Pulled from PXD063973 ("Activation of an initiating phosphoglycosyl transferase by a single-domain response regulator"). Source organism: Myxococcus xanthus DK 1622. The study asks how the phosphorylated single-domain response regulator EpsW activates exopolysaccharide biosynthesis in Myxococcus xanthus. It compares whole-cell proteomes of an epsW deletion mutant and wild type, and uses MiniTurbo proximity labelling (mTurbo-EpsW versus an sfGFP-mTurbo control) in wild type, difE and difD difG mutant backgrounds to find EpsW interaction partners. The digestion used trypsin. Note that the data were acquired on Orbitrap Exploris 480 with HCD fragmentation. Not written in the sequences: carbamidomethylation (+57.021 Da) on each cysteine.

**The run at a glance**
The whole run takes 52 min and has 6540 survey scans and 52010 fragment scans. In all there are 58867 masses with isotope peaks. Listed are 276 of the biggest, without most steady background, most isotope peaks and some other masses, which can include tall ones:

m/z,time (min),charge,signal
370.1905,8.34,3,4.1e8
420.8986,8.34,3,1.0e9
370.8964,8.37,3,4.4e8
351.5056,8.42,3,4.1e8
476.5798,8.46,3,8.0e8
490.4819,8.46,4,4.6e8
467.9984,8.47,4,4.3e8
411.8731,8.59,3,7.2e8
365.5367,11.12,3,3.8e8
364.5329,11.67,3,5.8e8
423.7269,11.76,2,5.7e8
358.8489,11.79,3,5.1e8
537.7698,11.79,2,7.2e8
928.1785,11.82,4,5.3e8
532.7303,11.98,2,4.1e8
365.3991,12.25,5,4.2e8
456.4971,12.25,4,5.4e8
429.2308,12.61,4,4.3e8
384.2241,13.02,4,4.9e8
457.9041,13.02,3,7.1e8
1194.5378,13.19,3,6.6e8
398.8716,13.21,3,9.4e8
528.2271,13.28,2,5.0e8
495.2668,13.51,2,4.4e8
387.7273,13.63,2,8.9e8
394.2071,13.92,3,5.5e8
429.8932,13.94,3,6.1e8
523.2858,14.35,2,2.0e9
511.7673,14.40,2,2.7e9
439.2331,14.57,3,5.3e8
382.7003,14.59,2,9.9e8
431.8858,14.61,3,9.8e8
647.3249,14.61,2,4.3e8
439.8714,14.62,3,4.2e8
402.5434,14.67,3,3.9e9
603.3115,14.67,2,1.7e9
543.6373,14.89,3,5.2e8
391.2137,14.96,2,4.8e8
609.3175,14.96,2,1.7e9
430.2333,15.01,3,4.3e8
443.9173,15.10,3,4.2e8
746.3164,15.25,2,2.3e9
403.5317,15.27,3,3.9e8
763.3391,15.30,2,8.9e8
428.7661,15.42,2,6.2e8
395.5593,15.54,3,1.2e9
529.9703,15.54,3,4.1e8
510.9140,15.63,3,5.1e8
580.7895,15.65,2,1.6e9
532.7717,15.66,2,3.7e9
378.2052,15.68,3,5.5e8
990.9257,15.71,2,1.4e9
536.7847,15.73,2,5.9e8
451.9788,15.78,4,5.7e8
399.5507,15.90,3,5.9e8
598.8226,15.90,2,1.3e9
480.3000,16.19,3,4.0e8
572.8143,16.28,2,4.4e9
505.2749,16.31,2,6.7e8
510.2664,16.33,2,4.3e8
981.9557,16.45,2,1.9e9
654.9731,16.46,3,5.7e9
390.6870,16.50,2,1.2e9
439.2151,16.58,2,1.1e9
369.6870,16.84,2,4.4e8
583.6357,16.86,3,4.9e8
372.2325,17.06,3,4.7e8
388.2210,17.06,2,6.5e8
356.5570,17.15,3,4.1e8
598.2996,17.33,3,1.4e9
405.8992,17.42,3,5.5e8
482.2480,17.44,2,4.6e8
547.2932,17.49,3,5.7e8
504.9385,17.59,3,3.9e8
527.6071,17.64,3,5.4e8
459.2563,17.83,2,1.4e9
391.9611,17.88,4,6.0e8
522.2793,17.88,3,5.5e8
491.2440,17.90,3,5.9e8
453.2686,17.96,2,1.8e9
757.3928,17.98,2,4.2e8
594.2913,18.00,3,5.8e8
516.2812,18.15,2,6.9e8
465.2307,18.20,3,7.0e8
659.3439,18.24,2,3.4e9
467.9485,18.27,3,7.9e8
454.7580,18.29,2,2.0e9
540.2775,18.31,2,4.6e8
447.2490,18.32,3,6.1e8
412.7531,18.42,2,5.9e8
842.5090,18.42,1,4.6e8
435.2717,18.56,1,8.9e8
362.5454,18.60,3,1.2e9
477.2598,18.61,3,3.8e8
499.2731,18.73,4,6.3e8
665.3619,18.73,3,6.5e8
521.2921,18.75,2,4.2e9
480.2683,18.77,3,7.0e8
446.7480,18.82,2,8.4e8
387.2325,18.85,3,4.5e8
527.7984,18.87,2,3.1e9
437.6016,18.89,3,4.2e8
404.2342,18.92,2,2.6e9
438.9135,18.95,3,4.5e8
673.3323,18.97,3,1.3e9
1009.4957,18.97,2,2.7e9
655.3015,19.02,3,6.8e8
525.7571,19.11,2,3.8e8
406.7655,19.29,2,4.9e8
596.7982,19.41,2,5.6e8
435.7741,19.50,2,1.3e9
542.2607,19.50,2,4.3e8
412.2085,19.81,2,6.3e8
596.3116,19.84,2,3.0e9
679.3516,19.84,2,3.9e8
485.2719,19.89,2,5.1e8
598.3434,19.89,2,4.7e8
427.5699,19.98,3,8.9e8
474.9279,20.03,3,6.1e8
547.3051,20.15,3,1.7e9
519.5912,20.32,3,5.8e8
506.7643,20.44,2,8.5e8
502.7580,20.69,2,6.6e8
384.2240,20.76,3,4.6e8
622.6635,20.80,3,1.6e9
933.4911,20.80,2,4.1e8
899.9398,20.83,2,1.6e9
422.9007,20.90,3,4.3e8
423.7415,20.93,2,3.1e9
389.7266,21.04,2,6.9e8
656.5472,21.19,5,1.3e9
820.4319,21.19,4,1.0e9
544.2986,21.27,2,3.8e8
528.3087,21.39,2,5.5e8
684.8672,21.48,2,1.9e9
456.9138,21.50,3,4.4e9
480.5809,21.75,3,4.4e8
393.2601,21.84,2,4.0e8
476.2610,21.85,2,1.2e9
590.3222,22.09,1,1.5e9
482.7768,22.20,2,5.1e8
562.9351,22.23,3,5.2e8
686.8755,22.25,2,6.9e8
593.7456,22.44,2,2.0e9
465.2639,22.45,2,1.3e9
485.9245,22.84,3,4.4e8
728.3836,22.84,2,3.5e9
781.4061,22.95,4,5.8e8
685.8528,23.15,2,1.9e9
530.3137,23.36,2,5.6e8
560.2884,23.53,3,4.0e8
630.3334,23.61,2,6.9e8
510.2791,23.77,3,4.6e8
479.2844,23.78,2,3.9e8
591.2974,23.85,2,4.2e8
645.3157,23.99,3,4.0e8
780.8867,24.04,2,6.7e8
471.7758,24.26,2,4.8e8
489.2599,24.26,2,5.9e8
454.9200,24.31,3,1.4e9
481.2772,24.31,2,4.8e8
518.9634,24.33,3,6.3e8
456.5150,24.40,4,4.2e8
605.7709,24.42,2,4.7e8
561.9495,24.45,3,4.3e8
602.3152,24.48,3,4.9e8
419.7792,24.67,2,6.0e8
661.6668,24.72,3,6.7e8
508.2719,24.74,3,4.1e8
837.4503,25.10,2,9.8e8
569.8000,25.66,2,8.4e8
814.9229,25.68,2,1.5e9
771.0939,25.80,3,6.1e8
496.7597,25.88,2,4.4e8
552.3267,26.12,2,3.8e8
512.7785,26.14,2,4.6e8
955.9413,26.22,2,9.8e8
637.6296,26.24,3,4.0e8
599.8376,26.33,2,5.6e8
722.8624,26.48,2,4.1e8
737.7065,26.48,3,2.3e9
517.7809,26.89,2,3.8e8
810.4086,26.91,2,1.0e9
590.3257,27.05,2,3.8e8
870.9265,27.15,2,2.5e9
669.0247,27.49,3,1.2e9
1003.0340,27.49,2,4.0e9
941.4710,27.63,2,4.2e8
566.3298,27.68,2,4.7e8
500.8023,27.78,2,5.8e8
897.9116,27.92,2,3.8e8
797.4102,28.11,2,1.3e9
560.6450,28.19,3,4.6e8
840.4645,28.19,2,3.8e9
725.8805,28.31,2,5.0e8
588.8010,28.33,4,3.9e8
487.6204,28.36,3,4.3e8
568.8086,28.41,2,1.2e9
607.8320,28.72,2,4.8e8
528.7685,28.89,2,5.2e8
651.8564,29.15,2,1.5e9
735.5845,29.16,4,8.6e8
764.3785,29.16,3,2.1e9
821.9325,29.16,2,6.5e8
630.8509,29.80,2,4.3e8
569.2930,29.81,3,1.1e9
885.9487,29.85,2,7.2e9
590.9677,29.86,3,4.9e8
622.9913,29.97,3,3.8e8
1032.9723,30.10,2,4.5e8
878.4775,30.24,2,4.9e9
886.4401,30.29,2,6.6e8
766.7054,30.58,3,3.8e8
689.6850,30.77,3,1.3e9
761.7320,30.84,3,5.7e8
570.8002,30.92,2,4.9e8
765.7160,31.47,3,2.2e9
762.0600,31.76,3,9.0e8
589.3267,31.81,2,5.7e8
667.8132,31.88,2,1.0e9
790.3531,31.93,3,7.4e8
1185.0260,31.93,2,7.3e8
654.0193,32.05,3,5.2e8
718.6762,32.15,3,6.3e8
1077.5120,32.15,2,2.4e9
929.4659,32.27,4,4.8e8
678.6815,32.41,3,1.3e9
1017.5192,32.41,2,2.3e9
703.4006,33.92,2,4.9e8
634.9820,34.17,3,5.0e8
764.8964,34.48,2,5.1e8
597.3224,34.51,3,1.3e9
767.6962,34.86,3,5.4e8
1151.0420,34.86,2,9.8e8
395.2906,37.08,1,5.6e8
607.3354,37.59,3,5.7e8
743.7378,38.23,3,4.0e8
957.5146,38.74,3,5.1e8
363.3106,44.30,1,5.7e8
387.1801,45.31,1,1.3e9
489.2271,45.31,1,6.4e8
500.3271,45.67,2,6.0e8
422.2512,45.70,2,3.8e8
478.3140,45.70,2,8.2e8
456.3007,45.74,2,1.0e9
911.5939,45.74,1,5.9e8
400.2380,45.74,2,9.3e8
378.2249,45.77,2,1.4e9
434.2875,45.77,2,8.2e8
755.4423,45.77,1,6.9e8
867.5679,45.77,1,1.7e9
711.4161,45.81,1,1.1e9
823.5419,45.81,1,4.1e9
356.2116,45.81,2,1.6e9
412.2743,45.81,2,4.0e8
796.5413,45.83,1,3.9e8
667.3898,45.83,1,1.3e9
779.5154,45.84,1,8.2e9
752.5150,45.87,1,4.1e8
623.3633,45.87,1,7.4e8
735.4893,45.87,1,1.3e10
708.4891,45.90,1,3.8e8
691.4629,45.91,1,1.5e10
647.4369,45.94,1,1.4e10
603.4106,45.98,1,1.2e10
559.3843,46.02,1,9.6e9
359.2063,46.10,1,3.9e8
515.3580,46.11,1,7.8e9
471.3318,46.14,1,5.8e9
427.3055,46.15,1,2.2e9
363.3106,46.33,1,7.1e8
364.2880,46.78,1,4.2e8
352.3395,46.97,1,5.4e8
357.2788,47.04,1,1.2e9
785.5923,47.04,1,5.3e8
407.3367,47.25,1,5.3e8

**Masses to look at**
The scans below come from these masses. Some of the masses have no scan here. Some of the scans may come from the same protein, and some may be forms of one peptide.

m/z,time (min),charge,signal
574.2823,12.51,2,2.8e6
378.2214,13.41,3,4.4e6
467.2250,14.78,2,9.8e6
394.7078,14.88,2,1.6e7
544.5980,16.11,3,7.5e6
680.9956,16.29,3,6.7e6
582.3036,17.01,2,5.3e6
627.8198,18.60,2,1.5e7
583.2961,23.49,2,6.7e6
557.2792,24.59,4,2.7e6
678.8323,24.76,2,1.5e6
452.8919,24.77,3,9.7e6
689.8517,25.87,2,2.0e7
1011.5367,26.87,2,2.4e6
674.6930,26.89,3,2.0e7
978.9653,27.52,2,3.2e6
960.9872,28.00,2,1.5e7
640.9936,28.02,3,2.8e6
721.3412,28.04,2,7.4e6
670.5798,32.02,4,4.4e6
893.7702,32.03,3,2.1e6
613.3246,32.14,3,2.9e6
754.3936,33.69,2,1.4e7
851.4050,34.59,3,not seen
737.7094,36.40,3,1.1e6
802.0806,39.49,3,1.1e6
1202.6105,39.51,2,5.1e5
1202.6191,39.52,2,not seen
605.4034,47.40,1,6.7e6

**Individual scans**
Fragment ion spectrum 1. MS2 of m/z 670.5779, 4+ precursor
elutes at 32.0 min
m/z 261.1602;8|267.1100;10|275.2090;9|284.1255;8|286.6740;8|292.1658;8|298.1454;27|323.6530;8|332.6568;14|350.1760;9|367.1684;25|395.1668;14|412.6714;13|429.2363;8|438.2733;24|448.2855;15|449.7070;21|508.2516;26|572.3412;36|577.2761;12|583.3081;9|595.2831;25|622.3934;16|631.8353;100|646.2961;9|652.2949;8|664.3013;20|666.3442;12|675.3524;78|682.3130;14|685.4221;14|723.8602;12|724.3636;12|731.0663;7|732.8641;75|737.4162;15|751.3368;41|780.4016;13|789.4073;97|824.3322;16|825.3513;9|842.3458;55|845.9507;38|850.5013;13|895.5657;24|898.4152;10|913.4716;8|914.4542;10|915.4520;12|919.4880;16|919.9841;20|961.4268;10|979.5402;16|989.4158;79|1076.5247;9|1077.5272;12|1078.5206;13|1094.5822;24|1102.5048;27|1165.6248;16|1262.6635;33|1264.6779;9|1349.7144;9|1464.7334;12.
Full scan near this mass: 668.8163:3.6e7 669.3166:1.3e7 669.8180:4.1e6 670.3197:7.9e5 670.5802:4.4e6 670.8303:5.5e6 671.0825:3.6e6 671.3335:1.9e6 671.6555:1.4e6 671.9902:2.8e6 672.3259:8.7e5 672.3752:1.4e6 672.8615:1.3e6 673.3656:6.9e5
Assignments:
261.1602  internal FL
267.1100  b2
275.2090  y2
284.1255  internal PAD
292.1658  internal YK
298.1454  b5^2+
332.6568  b6-H2O^2+
367.1684  a3
395.1668  b3
412.6714  b7-H2O^2+
429.2363  internal LLDS
438.2733  y3
508.2516  b4
577.2761  b5-H2O
583.3081  y10^2+
595.2831  b5
622.3934  y5
631.8353  y11^2+
664.3013  b6-H2O
666.3442  y12-H2O^2+
675.3524  y12^2+
682.3130  b6
723.8602  y13-H2O^2+
724.3636  y13-H2O^2+ isotope
732.8641  y13^2+
737.4162  y6
780.4016  y14-H2O^2+
789.4073  y14^2+
824.3322  b7-H2O
842.3458  b7
845.9507  y15^2+
850.5013  y7
919.4880  y16^2+
919.9841  y16^2+ isotope
961.4268  a8
979.5402  y8
989.4158  b8
1094.5822  y9
1102.5048  b9
1165.6248  y10
1262.6635  y11
1349.7144  y12
1464.7334  y13
Putative IDs:
#1 HEQLSSCFLLDSPADELDAIYKK, 0.99
From: Ribonucleoside-diphosphate reductase (MXAN_5057, Q1D2B1)

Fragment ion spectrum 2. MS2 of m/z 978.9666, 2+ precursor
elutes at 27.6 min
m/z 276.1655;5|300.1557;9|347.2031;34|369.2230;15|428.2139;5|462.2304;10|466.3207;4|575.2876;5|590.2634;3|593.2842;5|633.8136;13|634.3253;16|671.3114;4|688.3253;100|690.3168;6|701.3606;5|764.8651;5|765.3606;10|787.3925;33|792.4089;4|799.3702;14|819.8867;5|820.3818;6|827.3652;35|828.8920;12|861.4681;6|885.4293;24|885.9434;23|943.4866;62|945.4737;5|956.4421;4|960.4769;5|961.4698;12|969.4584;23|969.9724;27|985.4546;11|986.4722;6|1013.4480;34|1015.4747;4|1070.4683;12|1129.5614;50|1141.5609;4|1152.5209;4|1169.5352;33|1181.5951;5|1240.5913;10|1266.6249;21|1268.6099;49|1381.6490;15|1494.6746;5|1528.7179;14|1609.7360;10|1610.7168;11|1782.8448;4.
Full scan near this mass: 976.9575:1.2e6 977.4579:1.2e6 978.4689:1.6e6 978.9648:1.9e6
Assignments:
300.1557  b3
347.2031  y3
428.2139  b4
462.2304  y4
575.2876  b5
633.8136  y11^2+
688.3253  y6
690.3168  b6
764.8651  y13^2+
765.3606  y13^2+ isotope
787.3925  y7
799.3702  a7
819.8867  y14-H2O^2+
820.3818  y14-NH3^2+
827.3652  b7
828.8920  y14^2+
885.4293  y15^2+
943.4866  y9
969.4584  precursor-H2O^2+
985.4546  a8
1013.4480  b8
1070.4683  b9
1129.5614  y10
1152.5209  b10-NH3
1169.5352  b10
1266.6249  y11
1268.6099  b11
1381.6490  y12
1528.7179  y13
1609.7360  b14
Putative IDs:
#1 GELQFDHWGVVPEDTAR as its M+1 isotope, 0.99
From: Ribonucleoside-diphosphate reductase (MXAN_5057, Q1D2B1)

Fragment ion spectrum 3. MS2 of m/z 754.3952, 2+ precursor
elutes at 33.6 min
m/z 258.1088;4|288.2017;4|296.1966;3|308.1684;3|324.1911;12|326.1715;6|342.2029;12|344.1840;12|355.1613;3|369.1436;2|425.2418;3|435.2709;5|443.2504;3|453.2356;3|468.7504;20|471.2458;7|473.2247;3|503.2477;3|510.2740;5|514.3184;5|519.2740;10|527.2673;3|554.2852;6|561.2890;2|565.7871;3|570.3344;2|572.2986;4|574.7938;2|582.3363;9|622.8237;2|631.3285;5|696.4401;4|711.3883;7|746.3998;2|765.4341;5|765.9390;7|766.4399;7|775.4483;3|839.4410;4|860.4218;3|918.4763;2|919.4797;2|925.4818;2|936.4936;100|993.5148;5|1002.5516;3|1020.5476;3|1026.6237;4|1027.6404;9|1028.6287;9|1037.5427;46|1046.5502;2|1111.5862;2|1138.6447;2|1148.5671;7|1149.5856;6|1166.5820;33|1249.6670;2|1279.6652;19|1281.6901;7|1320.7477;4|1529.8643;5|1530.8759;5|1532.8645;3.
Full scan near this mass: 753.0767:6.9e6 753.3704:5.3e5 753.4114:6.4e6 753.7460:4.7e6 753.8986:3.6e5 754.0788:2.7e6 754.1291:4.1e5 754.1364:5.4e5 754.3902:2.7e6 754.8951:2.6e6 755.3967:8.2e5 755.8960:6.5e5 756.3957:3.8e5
Assignments:
258.1088  internal QE
288.2017  y2
324.1911  b3-H2O
326.1715  internal LET-H2O
342.2029  b3
344.1840  internal LET
355.1613  internal PQE
435.2709  y3
443.2504  a4
453.2356  b4-H2O
468.7504  y7^2+
471.2458  b4
510.2740  y8-H2O^2+
519.2740  y8^2+
554.2852  b5-H2O
572.2986  b5
574.7938  y9-H2O^2+
582.3363  y4
631.3285  y10-H2O^2+
711.3883  y5
839.4410  y6
918.4763  y7-H2O
919.4797  y7-H2O isotope
936.4936  y7
1037.5427  y8
1148.5671  y9-H2O
1166.5820  y9
1279.6652  y10
Putative IDs:
#1 EVLETPQEFFLR, 0.99
From: Ribonucleoside-diphosphate reductase (MXAN_5057, Q1D2B1)

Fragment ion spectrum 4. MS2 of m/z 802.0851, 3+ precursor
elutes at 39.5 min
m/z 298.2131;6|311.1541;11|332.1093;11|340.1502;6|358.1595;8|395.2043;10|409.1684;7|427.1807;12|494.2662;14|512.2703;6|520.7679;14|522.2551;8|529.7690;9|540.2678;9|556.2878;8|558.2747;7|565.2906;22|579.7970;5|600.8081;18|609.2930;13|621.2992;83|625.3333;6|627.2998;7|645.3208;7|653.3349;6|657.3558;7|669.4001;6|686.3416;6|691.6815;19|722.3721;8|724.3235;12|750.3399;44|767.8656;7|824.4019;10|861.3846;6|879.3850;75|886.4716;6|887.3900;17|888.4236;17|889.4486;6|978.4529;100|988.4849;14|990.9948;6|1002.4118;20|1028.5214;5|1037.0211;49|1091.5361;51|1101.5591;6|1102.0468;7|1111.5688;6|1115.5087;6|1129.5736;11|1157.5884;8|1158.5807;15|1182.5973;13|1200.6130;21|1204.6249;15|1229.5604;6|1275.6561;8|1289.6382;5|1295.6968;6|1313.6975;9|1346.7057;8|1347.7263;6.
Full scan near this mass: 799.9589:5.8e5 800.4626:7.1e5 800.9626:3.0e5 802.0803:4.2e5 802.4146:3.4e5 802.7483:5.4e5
Assignments:
298.2131  internal ALI
311.1541  y5^2+
340.1502  b3-H2O
358.1595  b3
395.2043  y3
427.1807  b4-H2O
540.2678  b5-H2O
558.2747  b5
621.2992  y5
627.2998  b6-H2O
750.3399  y6
861.3846  y7-H2O
879.3850  y7
978.4529  y8
1091.5361  y9
1111.5688  b11-H2O
1129.5736  b11
1182.5973  b12-H2O
1200.6130  b12
1204.6249  y10
1275.6561  y11
1295.6968  b13-H2O
1313.6975  b13
1346.7057  y12
Putative IDs:
#1 ELDSLSIQTAAALIVEEPEYGR, 0.90
From: Ribonucleoside-diphosphate reductase (MXAN_5057, Q1D2B1)

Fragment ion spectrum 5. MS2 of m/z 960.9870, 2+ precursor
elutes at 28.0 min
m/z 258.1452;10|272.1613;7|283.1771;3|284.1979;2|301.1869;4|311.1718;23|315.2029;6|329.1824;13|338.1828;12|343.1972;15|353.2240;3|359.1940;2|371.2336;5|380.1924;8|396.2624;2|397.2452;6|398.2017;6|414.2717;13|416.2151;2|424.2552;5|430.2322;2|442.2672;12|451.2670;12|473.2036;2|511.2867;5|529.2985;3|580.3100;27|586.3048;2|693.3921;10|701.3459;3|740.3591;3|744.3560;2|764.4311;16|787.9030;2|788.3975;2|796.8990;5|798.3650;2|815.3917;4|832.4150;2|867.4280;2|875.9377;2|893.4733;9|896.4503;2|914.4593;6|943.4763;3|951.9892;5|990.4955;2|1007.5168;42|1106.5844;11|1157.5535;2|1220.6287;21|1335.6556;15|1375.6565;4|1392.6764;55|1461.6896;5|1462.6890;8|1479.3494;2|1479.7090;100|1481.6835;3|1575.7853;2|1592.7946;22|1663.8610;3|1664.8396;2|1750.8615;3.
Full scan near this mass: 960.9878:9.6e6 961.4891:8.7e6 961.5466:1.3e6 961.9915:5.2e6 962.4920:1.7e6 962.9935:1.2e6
Assignments:
258.1452  b3
272.1613  internal SAL
301.1869  a4
311.1718  b4-H2O
329.1824  b4
338.1828  y2
343.1972  internal ASAL
359.1940  internal SALS
414.2717  a5
424.2552  b5-H2O
442.2672  b5
451.2670  y3
511.2867  b6-H2O
529.2985  b6
580.3100  y4
693.3921  y5
701.3459  b8
740.3591  y13^2+
764.4311  y6
796.8990  y14^2+
798.3650  b9-NH3
815.3917  b9
832.4150  y15^2+
867.4280  y16-NH3^2+
875.9377  y16^2+
893.4733  y7
896.4503  b10-H2O
914.4593  b10
951.9892  precursor-H2O^2+
990.4955  y8-NH3
1007.5168  y8
1106.5844  y9
1157.5535  b12
1220.6287  y10
1335.6556  y11
1375.6565  y12-NH3
1392.6764  y12
1461.6896  y13-H2O
1462.6890  y13-NH3
1479.7090  y13
1592.7946  y14
1750.8615  y16
Putative IDs:
#1 VASALSGDNVNEAIELYR, 0.99
From: Ribonucleoside-diphosphate reductase (MXAN_5057, Q1D2B1)

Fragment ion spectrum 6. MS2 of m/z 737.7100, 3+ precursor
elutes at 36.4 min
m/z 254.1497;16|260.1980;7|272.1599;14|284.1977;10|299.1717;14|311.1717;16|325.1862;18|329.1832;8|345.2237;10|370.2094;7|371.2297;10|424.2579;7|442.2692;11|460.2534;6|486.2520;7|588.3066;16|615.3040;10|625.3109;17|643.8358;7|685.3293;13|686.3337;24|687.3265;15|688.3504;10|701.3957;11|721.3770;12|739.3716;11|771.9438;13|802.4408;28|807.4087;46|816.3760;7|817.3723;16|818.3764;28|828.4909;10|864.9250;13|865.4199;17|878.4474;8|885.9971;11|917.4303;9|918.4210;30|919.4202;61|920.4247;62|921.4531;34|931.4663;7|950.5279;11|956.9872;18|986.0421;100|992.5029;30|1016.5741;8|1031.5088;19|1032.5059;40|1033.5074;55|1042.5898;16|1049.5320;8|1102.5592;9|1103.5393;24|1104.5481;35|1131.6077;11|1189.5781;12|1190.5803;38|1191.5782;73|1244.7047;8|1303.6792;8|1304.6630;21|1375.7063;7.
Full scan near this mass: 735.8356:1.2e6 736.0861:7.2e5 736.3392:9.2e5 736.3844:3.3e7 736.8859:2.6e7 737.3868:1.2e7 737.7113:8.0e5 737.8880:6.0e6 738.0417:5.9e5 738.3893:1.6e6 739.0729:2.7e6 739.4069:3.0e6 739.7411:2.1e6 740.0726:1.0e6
Assignments:
299.1717  b3
345.2237  y3
370.2094  b4
807.4087  y13^2+
864.9250  y14^2+
865.4199  y14^2+ isotope
921.4531  y15^2+
931.4663  y7
956.9872  y16^2+
992.5029  y17^2+
1049.5320  y18^2+
Putative IDs:
#1 LNAAIDPSRNDLFEYFGLR, 0.90
From: Ribonucleoside-diphosphate reductase (MXAN_5057, Q1D2B1)

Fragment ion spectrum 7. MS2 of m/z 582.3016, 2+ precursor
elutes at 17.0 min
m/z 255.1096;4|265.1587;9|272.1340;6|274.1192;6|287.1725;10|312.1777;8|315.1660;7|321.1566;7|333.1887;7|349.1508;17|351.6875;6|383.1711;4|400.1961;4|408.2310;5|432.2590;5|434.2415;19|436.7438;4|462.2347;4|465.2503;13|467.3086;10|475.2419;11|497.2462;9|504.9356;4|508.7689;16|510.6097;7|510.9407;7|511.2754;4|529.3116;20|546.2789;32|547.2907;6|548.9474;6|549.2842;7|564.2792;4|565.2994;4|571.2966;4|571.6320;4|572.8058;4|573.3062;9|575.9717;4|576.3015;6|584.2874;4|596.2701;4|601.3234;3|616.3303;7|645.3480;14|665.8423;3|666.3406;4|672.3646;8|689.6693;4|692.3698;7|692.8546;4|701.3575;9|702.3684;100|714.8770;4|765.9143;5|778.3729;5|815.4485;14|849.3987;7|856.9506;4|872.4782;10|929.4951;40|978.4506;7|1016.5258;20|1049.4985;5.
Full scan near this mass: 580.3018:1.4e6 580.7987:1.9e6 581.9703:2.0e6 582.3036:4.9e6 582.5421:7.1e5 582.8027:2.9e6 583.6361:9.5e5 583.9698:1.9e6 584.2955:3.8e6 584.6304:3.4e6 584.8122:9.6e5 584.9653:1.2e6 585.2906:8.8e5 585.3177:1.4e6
Assignments:
274.1192  b3-H2O
312.1777  y2
315.1660  internal SGGI
321.1566  a4
349.1508  b4
351.6875  y6^2+
408.2310  y7^2+
434.2415  a5
436.7438  y8^2+
462.2347  b5
465.2503  y9^2+
475.2419  y3
508.7689  y10^2+
546.2789  y4
645.3480  y5
702.3684  y6
815.4485  y7
872.4782  y8
929.4951  y9
1016.5258  y10
Putative IDs:
#1 FSGGIGVAYHR, 0.99
From: Ribonucleoside-diphosphate reductase (MXAN_5057, Q1D2B1)
Another precursor seems to contribute: QIQEDPWHRADEKYPVGTR (4+), giving y3 333.1887, y4 432.2590, y5 529.3116, y6 692.3698

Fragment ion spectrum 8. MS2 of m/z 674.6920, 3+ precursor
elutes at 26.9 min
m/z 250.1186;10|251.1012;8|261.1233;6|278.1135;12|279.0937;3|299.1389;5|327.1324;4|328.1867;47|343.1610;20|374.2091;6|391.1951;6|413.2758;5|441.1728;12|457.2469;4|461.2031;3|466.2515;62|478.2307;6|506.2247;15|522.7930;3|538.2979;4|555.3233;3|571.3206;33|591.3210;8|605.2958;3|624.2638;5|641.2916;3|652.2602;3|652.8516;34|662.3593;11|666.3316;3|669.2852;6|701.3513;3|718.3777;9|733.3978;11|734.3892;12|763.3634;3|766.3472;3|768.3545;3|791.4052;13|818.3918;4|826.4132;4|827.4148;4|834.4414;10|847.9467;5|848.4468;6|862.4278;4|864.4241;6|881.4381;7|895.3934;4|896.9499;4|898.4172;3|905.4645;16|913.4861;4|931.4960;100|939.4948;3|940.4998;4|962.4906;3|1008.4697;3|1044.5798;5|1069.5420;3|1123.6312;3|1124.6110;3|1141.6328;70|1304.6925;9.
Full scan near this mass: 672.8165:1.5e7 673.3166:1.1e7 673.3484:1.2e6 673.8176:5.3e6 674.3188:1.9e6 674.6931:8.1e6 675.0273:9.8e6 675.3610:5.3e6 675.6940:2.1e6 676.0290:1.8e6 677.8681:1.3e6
Assignments:
250.1186  internal NY-CO
261.1233  internal YP
278.1135  internal NY
299.1389  internal YY-CO
327.1324  internal YY
328.1867  b3
343.1610  internal DLN
374.2091  internal YPI
391.1951  internal LNY
457.2469  y9-H2O^2+
466.2515  y9^2+
506.2247  internal DLNY
522.7930  y10^2+
571.3206  y11^2+
591.3210  y5
652.8516  y12^2+
662.3593  y6
701.3513  b6-NH3
718.3777  b6
733.3978  y7
734.3892  y13^2+
791.4052  y14^2+
834.4414  y8
847.9467  y15^2+
848.4468  y15^2+ isotope
881.4381  b7
896.9499  y16-NH3^2+
905.4645  y16^2+
913.4861  y9-H2O
931.4960  y9
1044.5798  y10
1123.6312  y11-H2O
1124.6110  y11-NH3
1141.6328  y11
1304.6925  y12
Putative IDs:
#1 VIDLNYYPIPTAASSNKR, 0.99
From: Ribonucleoside-diphosphate reductase (MXAN_5057, Q1D2B1)

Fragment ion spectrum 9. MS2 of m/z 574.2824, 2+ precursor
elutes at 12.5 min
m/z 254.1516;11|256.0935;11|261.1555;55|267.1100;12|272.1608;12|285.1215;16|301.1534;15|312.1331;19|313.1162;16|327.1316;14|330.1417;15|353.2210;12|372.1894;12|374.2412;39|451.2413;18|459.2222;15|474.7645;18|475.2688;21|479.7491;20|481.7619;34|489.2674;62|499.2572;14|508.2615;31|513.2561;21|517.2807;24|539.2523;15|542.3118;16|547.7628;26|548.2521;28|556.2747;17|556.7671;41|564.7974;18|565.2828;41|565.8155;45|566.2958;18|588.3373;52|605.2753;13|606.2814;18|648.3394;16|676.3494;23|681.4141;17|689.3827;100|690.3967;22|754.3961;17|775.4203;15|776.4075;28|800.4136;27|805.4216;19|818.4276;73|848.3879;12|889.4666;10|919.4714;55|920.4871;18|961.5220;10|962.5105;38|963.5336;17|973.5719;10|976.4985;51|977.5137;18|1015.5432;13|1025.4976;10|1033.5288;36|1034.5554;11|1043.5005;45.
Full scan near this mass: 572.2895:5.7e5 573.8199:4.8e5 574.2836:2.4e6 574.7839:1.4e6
Assignments:
261.1555  y2
312.1331  b4-H2O
313.1162  b4-NH3
330.1417  b4
374.2412  y3
479.7491  y9-H2O^2+
489.2674  y4
508.2615  y10-H2O^2+
565.2828  precursor-H2O^2+
588.3373  y5
689.3827  y6
800.4136  y7-H2O
818.4276  y7
919.4714  y8
976.4985  y9
Putative IDs:
#1 NGGTETVDLNK, 0.99
From: Ribonucleoside-diphosphate reductase (MXAN_5057, Q1D2B1)

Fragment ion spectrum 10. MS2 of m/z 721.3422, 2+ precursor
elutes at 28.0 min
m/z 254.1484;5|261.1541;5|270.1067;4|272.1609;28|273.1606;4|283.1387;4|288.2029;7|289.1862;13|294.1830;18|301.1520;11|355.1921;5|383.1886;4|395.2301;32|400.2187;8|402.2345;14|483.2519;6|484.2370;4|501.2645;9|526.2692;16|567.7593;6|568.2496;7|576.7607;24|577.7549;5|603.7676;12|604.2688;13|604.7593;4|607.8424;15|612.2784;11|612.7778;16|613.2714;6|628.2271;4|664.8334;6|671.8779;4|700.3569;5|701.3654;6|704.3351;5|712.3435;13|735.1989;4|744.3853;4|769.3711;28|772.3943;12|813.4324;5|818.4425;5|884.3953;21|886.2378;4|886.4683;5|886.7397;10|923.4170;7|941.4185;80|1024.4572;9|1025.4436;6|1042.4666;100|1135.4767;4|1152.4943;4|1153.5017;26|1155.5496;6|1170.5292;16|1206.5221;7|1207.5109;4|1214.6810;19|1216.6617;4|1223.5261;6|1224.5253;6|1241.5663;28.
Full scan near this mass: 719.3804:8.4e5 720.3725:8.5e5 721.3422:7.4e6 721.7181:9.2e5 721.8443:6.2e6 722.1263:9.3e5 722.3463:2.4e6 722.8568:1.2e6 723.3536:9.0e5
Assignments:
254.1484  b3-H2O
272.1609  b3
283.1387  internal AQT-H2O
294.1830  y2
301.1520  internal AQT
383.1886  b4-NH3
395.2301  y3
400.2187  b4
483.2519  b5-H2O
484.2370  b5-NH3
501.2645  b5
526.2692  y4
576.7607  y10-H2O^2+
612.2784  y11-H2O^2+
612.7778  y11-NH3^2+
712.3435  y5
769.3711  y6
884.3953  y7
923.4170  y8-H2O
941.4185  y8
1024.4572  y9-H2O
1025.4436  y9-NH3
1042.4666  y9
1153.5017  y10-NH3
1170.5292  y10
1224.5253  y11-NH3
1241.5663  y11
Putative IDs:
#1 SLAQTGN[Deamidated]GWMTFK, 0.99
From: Ribonucleoside-diphosphate reductase (MXAN_5057, Q1D2B1)

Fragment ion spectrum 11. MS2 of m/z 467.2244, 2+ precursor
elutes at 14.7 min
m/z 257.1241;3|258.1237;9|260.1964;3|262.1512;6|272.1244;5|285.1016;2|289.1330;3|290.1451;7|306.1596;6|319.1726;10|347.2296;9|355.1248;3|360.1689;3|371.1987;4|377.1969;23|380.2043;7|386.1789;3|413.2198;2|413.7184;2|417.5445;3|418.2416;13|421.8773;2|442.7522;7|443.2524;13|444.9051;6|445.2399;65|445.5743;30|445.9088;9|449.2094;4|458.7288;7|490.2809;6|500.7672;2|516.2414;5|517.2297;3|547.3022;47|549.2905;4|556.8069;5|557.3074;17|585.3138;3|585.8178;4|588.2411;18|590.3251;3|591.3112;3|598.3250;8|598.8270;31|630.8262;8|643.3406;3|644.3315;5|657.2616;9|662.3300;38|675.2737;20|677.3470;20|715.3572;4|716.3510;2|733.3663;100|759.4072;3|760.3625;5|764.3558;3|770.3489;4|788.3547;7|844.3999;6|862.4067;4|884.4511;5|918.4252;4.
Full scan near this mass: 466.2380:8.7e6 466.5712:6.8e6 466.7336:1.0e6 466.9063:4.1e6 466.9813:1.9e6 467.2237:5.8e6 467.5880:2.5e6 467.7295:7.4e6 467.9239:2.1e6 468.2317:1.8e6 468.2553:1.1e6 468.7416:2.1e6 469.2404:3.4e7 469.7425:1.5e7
Assignments:
272.1244  b3
289.1330  y2-NH3
306.1596  y2
360.1689  y3-NH3
377.1969  y3
490.2809  y4
547.3022  y5
662.3300  y6
715.3572  y7-H2O
733.3663  y7
844.3999  y8-H2O
862.4067  y8
Putative IDs:
#1 AEADGLAMR, 0.99
From: Ribonucleoside-diphosphate reductase (MXAN_5057, Q1D2B1)

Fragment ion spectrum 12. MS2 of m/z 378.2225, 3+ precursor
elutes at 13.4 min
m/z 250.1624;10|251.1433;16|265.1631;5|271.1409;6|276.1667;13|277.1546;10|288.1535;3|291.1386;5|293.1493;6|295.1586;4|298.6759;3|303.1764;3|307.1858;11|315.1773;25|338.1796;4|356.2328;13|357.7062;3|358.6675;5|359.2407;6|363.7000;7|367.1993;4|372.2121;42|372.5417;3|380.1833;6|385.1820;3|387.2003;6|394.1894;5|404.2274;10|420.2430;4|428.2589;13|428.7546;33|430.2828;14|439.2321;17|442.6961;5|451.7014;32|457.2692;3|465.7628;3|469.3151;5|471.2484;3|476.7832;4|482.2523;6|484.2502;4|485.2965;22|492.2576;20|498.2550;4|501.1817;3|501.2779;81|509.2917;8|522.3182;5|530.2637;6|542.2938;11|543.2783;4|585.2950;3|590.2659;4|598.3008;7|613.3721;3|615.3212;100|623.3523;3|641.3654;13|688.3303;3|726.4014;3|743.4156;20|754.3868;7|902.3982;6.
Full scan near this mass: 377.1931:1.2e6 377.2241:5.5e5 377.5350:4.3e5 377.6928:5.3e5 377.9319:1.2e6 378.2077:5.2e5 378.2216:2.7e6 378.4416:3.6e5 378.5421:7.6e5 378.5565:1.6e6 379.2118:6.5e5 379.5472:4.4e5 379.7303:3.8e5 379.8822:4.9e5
Assignments:
251.1433  y4^2+
276.1667  y2
277.1546  b2
363.7000  y6-NH3^2+
372.2121  y6^2+
372.5417  precursor-NH3^3+
387.2003  y3-NH3
404.2274  y3
420.2430  b7-H2O^2+
428.7546  y7^2+
469.3151  internal LLKN
476.7832  y8-NH3^2+
484.2502  y4-NH3
485.2965  y8^2+
501.2779  y4
598.3008  y5-NH3
615.3212  y5
743.4156  y6
Putative IDs:
#1 YLLKNPQTR, 0.90
From: Ribonucleoside-diphosphate reductase (MXAN_5057, Q1D2B1)

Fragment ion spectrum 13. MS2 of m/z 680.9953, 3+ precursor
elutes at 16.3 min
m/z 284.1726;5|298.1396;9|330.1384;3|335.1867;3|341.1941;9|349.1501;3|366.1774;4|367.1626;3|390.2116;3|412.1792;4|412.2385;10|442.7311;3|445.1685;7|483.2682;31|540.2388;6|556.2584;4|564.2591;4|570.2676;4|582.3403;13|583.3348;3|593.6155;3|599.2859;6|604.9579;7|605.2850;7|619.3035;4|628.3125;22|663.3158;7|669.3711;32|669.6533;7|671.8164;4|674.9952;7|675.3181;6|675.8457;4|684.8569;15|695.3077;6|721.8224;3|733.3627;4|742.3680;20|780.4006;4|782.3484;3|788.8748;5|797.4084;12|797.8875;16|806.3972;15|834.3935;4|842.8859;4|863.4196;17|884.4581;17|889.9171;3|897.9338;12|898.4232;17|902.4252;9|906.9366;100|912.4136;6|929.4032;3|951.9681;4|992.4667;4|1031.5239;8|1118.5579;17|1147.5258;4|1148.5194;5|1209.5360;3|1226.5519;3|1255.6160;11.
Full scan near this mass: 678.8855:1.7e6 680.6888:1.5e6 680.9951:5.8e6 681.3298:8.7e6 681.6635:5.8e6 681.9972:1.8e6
Assignments:
284.1726  y2
298.1396  b3-H2O
330.1384  internal SNQ
335.1867  y7^2+
341.1941  y3
366.1774  internal DIH
390.2116  y8-H2O^2+
412.1792  b4-H2O
442.7311  y9^2+
445.1685  internal SNQD
483.2682  y5
540.2388  b5-H2O
570.2676  b10-H2O^2+
582.3403  y6
604.9579  y17^3+
619.3035  y12-H2O^2+
628.3125  y12^2+
669.3711  y7
674.9952  precursor-H2O^3+
675.3181  precursor-NH3^3+
675.8457  y13-H2O^2+
684.8569  y13^2+
721.8224  b13-NH3^2+
733.3627  y14-H2O^2+
742.3680  y14^2+
780.4006  y8-NH3
797.8875  y15-NH3^2+
806.3972  y15^2+
863.4196  y16^2+
884.4581  y9
897.9338  y17-H2O^2+
898.4232  y17-NH3^2+
906.9366  y17^2+
1031.5239  y10
1118.5579  y11
1226.5519  b11-H2O
1255.6160  y12
Putative IDs:
#1 EVSNQDIHSFSQSVAAGHK, 0.99
From: Ribonucleoside-diphosphate reductase (MXAN_5057, Q1D2B1)

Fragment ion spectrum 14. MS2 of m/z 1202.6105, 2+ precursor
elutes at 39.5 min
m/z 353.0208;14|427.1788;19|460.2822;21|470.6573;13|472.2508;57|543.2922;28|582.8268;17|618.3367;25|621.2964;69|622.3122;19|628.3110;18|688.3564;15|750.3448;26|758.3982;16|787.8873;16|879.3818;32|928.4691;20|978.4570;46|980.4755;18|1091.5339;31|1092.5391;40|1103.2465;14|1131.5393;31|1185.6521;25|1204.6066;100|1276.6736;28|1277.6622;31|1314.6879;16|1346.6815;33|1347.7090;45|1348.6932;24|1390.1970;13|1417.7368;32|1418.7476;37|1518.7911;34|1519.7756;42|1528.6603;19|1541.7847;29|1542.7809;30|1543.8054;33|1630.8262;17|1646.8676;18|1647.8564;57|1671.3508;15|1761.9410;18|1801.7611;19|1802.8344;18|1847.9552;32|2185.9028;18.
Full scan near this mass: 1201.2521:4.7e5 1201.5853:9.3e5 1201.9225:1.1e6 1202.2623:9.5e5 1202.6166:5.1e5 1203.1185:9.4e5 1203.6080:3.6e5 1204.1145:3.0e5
Same neutral mass as scan 4, at another charge and at about the same time. Shared peaks include that scan's y5, y6, y7, y8, y9, y10 and y12.
Assignments:
427.1788  b4-H2O
621.2964  y5
750.3448  y6
758.3982  b7
879.3818  y7
978.4570  y8
1091.5339  y9
1092.5391  y9 isotope
1204.6066  y10
1346.6815  y12
1417.7368  y13
1418.7476  y13 isotope
1518.7911  y14
1646.8676  y15
Putative IDs:
#1 ELDSLSIQTAAALIVEEPEYGR, 0.90
From: Ribonucleoside-diphosphate reductase (MXAN_5057, Q1D2B1)

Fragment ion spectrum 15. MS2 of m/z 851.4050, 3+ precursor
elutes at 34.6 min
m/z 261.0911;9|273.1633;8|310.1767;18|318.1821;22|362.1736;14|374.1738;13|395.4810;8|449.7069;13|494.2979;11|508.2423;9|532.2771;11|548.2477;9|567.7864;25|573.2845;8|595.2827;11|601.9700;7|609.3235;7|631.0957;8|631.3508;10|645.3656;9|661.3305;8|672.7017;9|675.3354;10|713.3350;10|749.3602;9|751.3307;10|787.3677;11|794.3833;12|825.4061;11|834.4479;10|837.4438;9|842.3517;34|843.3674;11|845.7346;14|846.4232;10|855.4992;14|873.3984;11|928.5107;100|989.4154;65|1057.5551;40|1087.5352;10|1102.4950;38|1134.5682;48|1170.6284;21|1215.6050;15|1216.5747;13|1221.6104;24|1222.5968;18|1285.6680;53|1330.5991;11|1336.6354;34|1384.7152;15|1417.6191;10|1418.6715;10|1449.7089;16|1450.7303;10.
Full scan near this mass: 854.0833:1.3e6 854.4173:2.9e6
Assignments:
310.1767  y2
494.2979  y4
508.2423  b4
567.7864  y10^2+
595.2827  b5
609.3235  y5
842.3517  b7
846.4232  y15-H2O^2+
989.4154  b8
1102.4950  b9
1134.5682  y10
1221.6104  y11
1330.5991  b11
1336.6354  y12
1417.6191  b12
1449.7089  y13
Putative IDs:
#1 HEQLSSCFLLDSPADELDAIYK as its M+1 isotope, 0.99
From: Ribonucleoside-diphosphate reductase (MXAN_5057, Q1D2B1)

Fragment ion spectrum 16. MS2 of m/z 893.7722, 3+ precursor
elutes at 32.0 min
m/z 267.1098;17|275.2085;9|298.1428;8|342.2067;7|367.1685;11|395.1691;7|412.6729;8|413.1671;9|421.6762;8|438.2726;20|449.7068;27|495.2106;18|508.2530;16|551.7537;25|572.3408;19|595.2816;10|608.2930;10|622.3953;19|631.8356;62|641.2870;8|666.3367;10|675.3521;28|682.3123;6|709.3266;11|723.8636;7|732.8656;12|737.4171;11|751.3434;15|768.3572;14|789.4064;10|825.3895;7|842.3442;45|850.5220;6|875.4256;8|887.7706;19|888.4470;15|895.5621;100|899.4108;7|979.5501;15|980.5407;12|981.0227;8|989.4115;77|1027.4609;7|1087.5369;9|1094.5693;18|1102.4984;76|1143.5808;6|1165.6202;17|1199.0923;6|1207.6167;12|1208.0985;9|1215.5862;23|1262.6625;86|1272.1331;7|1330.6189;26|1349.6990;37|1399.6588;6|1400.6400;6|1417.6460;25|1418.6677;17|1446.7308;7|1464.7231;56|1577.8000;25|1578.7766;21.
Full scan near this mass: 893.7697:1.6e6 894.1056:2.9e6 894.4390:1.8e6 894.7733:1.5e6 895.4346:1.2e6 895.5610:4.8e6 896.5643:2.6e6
The same neutral mass as scan 1, in a different charge state and at about the same time. The peaks in common include that scan's y10, y11, y11^2+, y12, y12^2+, y13, y13^2+ and y14^2+.
Assignments:
267.1098  b2
275.2085  y2
298.1428  b5^2+
367.1685  a3
395.1691  b3
412.6729  b7-H2O^2+
413.1671  b7-NH3^2+
421.6762  b7^2+
438.2726  y3
495.2106  b8^2+
508.2530  b4
551.7537  b9^2+
595.2816  b5
608.2930  b10^2+
622.3953  y5
631.8356  y11^2+
666.3367  y12-H2O^2+
675.3521  y12^2+
682.3123  b6
709.3266  b12^2+
723.8636  y13-H2O^2+
732.8656  y13^2+
737.4171  y6
789.4064  y14^2+
842.3442  b7
887.7706  precursor-H2O^3+
979.5501  y8
989.4115  b8
1094.5693  y9
1102.4984  b9
1165.6202  y10
1215.5862  b10
1262.6625  y11
1330.6189  b11
1349.6990  y12
1417.6460  b12
1446.7308  y13-H2O
1464.7231  y13
1577.8000  y14
Putative IDs:
#1 HEQLSSCFLLDSPADELDAIYKK, 0.99
From: Ribonucleoside-diphosphate reductase (MXAN_5057, Q1D2B1)

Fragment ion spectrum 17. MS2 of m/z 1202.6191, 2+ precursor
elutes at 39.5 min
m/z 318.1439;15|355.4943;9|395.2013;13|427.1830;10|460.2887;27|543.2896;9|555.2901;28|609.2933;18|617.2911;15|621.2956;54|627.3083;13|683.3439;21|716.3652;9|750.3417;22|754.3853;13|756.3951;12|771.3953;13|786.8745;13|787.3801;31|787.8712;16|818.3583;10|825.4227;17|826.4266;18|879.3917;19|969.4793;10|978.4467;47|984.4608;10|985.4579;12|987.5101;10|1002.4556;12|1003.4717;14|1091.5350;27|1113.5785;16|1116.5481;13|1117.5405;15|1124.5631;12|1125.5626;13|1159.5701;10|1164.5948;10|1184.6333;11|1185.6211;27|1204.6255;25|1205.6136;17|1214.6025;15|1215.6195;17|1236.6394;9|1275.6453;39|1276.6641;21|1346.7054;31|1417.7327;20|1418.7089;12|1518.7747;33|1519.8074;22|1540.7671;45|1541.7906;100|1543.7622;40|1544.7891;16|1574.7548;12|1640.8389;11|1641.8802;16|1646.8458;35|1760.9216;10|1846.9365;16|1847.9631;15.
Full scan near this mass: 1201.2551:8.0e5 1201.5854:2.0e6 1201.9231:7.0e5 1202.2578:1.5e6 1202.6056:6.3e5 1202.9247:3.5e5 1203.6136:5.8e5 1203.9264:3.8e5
The same neutral mass as scan 4, at another charge and at about the same time. The peaks in common include scan 4's y5, y6, y7, y8, y9, y10, y11 and y12.
Assignments:
395.2013  y3
427.1830  b4-H2O
621.2956  y5
627.3083  b6-H2O
750.3417  y6
879.3917  y7
969.4793  b9-H2O
978.4467  y8
987.5101  b9
1091.5350  y9
1204.6255  y10
1275.6453  y11
1346.7054  y12
1417.7327  y13
1518.7747  y14
1646.8458  y15
1846.9365  y17
Putative IDs:
#1 ELDSLSIQTAAALIVEEPEYGR, 0.99
From: Ribonucleoside-diphosphate reductase (MXAN_5057, Q1D2B1)

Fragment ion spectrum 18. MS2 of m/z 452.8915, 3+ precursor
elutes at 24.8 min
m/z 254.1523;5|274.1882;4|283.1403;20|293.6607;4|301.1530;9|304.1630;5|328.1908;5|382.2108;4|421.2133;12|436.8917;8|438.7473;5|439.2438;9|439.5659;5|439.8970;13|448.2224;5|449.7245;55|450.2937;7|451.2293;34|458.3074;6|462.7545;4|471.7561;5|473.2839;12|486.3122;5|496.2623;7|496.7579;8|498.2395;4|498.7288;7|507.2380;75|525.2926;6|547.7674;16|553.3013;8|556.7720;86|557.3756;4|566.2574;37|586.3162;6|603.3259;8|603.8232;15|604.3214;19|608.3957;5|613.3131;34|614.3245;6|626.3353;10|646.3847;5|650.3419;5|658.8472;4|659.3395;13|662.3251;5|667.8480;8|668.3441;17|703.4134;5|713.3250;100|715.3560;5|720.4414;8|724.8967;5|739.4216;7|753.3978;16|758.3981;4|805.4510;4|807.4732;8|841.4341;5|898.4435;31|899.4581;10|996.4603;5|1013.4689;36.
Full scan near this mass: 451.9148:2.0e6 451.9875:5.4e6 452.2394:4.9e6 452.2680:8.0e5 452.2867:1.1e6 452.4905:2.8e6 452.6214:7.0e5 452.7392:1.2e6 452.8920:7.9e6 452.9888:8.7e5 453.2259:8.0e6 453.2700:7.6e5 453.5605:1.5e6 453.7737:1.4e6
Assignments:
301.1530  internal DGK
304.1630  y2
421.2133  y6^2+
448.2224  internal DGKF
449.7245  y7^2+
451.2293  y3
498.2395  b5-H2O
498.7288  y8-NH3^2+
507.2380  y8^2+
547.7674  y9-H2O^2+
556.7720  y9^2+
566.2574  y4
613.3131  y10^2+
626.3353  b6-H2O
713.3250  y5
898.4435  y7
1013.4689  y8
Putative IDs:
#1 MLVDGKFDFER, 0.99
From: Ribonucleoside-diphosphate reductase (MXAN_5057, Q1D2B1)
Another precursor seems to contribute: VSYVLGLR (2+), giving y4 458.3074, y5 557.3756, y6 720.4414, y7 807.4732

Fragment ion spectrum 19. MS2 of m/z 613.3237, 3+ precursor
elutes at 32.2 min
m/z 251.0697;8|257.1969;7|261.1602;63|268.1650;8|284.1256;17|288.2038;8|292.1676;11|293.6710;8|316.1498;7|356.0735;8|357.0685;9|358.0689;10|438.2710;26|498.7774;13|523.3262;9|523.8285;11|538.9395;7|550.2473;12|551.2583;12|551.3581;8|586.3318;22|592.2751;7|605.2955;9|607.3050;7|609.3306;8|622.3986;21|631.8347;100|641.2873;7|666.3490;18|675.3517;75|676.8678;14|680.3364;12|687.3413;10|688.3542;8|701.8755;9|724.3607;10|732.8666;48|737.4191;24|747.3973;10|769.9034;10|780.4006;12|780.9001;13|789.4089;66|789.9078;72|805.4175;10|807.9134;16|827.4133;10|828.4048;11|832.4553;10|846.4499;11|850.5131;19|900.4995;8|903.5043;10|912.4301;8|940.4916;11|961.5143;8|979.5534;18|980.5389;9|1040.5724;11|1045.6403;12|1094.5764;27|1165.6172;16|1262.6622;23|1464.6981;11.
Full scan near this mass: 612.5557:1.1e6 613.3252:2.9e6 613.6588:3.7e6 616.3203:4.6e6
Relative to scan 1, this peptide measures about 841.33 Da lighter. Recurring here: that scan's y8, y9, y10, y11, y11^2+, y12^2+, y13^2+ and y14^2+.
Assignments:
257.1969  y2-H2O
261.1602  b2
284.1256  internal PAD
292.1676  internal YK
316.1498  internal LDS
438.2710  y3
551.3581  y4
622.3986  y5
631.8347  y11^2+
666.3490  y12-H2O^2+
675.3517  y12^2+
724.3607  y13-NH3^2+
732.8666  y13^2+
737.4191  y6
780.4006  y14-H2O^2+
780.9001  y14-NH3^2+
789.4089  y14^2+
789.9078  y14^2+ isotope
850.5131  y7
979.5534  y8
1094.5764  y9
1165.6172  y10
1262.6622  y11
1464.6981  y13
Putative IDs:
#1 FLLDSPADELDAIYKK, 0.99
From: Ribonucleoside-diphosphate reductase (MXAN_5057, Q1D2B1)

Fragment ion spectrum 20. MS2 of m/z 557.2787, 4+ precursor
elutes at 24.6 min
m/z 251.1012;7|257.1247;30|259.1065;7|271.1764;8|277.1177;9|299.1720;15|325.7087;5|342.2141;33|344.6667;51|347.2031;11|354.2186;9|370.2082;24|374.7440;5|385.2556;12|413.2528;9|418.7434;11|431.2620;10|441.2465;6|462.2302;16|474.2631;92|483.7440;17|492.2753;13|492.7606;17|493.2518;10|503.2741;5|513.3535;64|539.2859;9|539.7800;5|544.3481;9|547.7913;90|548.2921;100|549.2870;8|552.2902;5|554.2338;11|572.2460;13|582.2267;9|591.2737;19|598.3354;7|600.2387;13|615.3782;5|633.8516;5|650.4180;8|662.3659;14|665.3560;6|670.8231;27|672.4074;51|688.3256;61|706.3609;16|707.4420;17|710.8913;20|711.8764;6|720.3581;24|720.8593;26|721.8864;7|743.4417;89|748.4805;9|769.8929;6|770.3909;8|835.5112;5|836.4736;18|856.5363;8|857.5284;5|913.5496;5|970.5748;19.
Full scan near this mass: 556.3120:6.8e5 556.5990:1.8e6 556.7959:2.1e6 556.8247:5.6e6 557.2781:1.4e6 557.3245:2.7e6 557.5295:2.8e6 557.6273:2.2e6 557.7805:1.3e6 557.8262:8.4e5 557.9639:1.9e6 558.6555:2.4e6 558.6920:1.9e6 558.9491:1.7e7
Assignments:
271.1764  b3
344.6667  y6^2+
347.2031  y3
462.2302  y4
591.2737  y5
670.8231  b12^2+
688.3256  y6
720.3581  b13^2+
720.8593  b13^2+ isotope
769.8929  b14^2+
770.3909  b14^2+ isotope
Putative IDs:
#1 AAKGELQFDHWGVVPEDTAR, 0.90
From: Ribonucleoside-diphosphate reductase (MXAN_5057, Q1D2B1)
Another precursor seems to contribute: AAGGIAGALGGIGK (2+), giving b4 257.1247, b5 370.2082, y5 431.2620, b6 441.2465, y6 544.3481, y7 615.3782, y8 672.4074, y9 743.4417, y11 913.5496

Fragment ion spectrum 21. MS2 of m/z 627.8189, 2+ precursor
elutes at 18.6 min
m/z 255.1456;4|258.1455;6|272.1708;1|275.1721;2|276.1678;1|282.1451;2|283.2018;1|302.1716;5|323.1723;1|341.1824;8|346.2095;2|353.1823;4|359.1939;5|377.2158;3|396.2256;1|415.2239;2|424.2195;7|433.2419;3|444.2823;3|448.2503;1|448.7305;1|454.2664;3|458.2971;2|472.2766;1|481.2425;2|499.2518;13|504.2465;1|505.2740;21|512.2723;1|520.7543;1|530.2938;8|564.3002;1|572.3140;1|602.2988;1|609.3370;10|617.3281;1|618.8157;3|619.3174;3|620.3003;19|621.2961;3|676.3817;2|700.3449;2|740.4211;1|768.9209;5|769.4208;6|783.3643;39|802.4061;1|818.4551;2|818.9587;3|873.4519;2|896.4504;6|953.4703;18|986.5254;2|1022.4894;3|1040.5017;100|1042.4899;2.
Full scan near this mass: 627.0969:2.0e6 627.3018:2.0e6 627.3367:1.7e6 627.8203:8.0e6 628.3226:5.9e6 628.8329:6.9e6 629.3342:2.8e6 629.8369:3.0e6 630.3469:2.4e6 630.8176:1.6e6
Assignments:
258.1455  internal ISG
276.1678  y2
302.1716  b3
341.1824  b4-H2O
359.1939  b4
377.2158  y3
444.2823  a5
448.2503  y4
448.7305  y8^2+
454.2664  b5-H2O
472.2766  b5
505.2740  y5
520.7543  y10^2+
617.3281  b6-H2O
618.8157  precursor-H2O^2+
619.3174  precursor-H2O^2+ isotope
620.3003  y6
783.3643  y7
896.4504  y8
953.4703  y9
1022.4894  y10-H2O
1040.5017  y10
Putative IDs:
#1 TISGLYDGATTR, 0.99
From: Ribonucleoside-diphosphate reductase (MXAN_5057, Q1D2B1)

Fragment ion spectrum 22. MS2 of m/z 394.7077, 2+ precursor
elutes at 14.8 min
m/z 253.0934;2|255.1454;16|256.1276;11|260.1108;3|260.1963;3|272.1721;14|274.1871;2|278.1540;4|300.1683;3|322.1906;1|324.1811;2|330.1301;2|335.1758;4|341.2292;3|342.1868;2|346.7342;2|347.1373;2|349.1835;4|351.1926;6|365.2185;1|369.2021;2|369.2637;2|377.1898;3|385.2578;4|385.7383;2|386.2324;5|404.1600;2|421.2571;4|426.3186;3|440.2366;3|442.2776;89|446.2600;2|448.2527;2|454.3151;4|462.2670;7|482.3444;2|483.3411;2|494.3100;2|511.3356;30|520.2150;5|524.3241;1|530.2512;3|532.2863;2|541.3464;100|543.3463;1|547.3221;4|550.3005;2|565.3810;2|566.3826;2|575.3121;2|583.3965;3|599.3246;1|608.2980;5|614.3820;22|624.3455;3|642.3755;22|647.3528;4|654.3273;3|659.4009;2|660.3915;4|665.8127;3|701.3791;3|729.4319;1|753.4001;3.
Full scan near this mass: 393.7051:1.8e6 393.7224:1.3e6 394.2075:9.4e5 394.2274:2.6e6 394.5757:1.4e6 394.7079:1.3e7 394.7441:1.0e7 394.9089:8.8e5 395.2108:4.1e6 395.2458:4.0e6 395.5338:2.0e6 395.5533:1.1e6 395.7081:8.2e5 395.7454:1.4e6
Assignments:
255.1454  y2-NH3
272.1721  y2
347.1373  b3
351.1926  y6^2+
385.2578  y3
404.1600  b4
442.2776  y4
524.3241  y5-NH3
541.3464  y5
701.3791  y6
Putative IDs:
#1 SCVGLPR, 0.99
From: Ribonucleoside-diphosphate reductase (MXAN_5057, Q1D2B1)
Another precursor seems to contribute: RIALGMK (2+), giving y2 278.1540, y3 335.1758, b3 341.2292, b4 454.3151, b5 511.3356, b6 642.3755

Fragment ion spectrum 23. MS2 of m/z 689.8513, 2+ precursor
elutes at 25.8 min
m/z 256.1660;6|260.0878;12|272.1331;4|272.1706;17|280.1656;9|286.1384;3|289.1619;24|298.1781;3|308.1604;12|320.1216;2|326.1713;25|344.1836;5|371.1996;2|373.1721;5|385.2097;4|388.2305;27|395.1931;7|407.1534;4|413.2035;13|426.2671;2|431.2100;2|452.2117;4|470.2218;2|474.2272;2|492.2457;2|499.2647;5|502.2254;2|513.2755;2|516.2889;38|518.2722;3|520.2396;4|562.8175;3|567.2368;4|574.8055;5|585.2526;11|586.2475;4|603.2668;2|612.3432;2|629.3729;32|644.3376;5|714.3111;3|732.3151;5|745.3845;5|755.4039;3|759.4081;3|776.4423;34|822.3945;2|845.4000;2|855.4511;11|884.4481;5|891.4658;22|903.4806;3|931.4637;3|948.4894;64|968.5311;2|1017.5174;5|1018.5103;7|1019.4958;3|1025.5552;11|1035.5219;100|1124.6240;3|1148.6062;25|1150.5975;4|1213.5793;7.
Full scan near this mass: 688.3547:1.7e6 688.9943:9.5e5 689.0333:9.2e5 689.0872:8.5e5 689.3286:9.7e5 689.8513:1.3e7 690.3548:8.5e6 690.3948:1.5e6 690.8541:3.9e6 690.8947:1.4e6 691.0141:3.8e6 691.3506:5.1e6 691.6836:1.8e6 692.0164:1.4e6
Assignments:
260.0878  internal SGD
272.1331  y2-NH3
289.1619  y2
320.1216  internal GDF
326.1713  b3-H2O
344.1836  b3
371.1996  y3-NH3
373.1721  internal LSGD
388.2305  y3
407.1534  internal SGDF
413.2035  b4-H2O
431.2100  b4
470.2218  b5-H2O
499.2647  y4-NH3
516.2889  y4
574.8055  y10^2+
585.2526  b6-H2O
603.2668  b6
612.3432  y5-NH3
629.3729  y5
732.3151  b7-H2O
759.4081  y6-NH3
776.4423  y6
845.4000  b8-H2O
891.4658  y7
931.4637  y8-NH3
948.4894  y8
1017.5174  y9-H2O
1035.5219  y9
1148.6062  y10
Putative IDs:
#1 ETLSGDFLQVNR, 0.99
From: Ribonucleoside-diphosphate reductase (MXAN_5057, Q1D2B1)

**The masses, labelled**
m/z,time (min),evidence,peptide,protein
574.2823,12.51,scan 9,NGGTETVDLNK,Ribonucleoside-diphosphate reductase (Q1D2B1)
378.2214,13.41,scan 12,YLLKNPQTR,Ribonucleoside-diphosphate reductase (Q1D2B1)
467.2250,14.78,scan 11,AEADGLAMR,Ribonucleoside-diphosphate reductase (Q1D2B1)
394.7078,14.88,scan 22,SCVGLPR,Ribonucleoside-diphosphate reductase (Q1D2B1)
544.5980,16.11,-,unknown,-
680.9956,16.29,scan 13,EVSNQDIHSFSQSVAAGHK,Ribonucleoside-diphosphate reductase (Q1D2B1)
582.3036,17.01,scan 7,FSGGIGVAYHR,Ribonucleoside-diphosphate reductase (Q1D2B1)
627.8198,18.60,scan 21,TISGLYDGATTR,Ribonucleoside-diphosphate reductase (Q1D2B1)
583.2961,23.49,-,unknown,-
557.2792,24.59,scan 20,AAKGELQFDHWGVVPEDTAR,Ribonucleoside-diphosphate reductase (Q1D2B1)
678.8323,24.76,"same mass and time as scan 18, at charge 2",MLVDGKFDFER,Ribonucleoside-diphosphate reductase (Q1D2B1)
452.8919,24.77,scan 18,MLVDGKFDFER,Ribonucleoside-diphosphate reductase (Q1D2B1)
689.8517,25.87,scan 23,ETLSGDFLQVNR,Ribonucleoside-diphosphate reductase (Q1D2B1)
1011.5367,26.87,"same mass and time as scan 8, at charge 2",VIDLNYYPIPTAASSNKR,Ribonucleoside-diphosphate reductase (Q1D2B1)
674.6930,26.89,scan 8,VIDLNYYPIPTAASSNKR,Ribonucleoside-diphosphate reductase (Q1D2B1)
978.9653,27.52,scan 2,GELQFDHWGVVPEDTAR as its M+1 isotope,Ribonucleoside-diphosphate reductase (Q1D2B1)
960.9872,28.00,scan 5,VASALSGDNVNEAIELYR,Ribonucleoside-diphosphate reductase (Q1D2B1)
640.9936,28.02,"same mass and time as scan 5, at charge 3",VASALSGDNVNEAIELYR,Ribonucleoside-diphosphate reductase (Q1D2B1)
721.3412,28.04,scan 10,SLAQTGN[Deamidated]GWMTFK,Ribonucleoside-diphosphate reductase (Q1D2B1)
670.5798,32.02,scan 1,HEQLSSCFLLDSPADELDAIYKK,Ribonucleoside-diphosphate reductase (Q1D2B1)
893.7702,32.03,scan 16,HEQLSSCFLLDSPADELDAIYKK,Ribonucleoside-diphosphate reductase (Q1D2B1)
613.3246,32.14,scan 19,FLLDSPADELDAIYKK,Ribonucleoside-diphosphate reductase (Q1D2B1)
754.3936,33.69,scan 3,EVLETPQEFFLR,Ribonucleoside-diphosphate reductase (Q1D2B1)
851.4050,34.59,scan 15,HEQLSSCFLLDSPADELDAIYK as its M+1 isotope,Ribonucleoside-diphosphate reductase (Q1D2B1)
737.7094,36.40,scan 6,LNAAIDPSRNDLFEYFGLR,Ribonucleoside-diphosphate reductase (Q1D2B1)
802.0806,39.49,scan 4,ELDSLSIQTAAALIVEEPEYGR,Ribonucleoside-diphosphate reductase (Q1D2B1)
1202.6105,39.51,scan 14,ELDSLSIQTAAALIVEEPEYGR,Ribonucleoside-diphosphate reductase (Q1D2B1)
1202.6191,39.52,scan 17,ELDSLSIQTAAALIVEEPEYGR,Ribonucleoside-diphosphate reductase (Q1D2B1)
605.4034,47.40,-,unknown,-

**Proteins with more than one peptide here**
- Scans 1, 2, 3, 4, 5, 6, 7, 8, 9, 10, 11, 12, 13, 14, 15, 16, 17, 18, 19, 20, 21, 22 and 23: 20 peptides of Ribonucleoside-diphosphate reductase (MXAN_5057, Q1D2B1). These scans cover residues 7-17, 25-31, 41-74, 87-105, 124-142, 148-186, 207-229, 239-249, 368-376, 390-402, 450-460, 475-492, 556-575 and 623-634 of its 785 residues.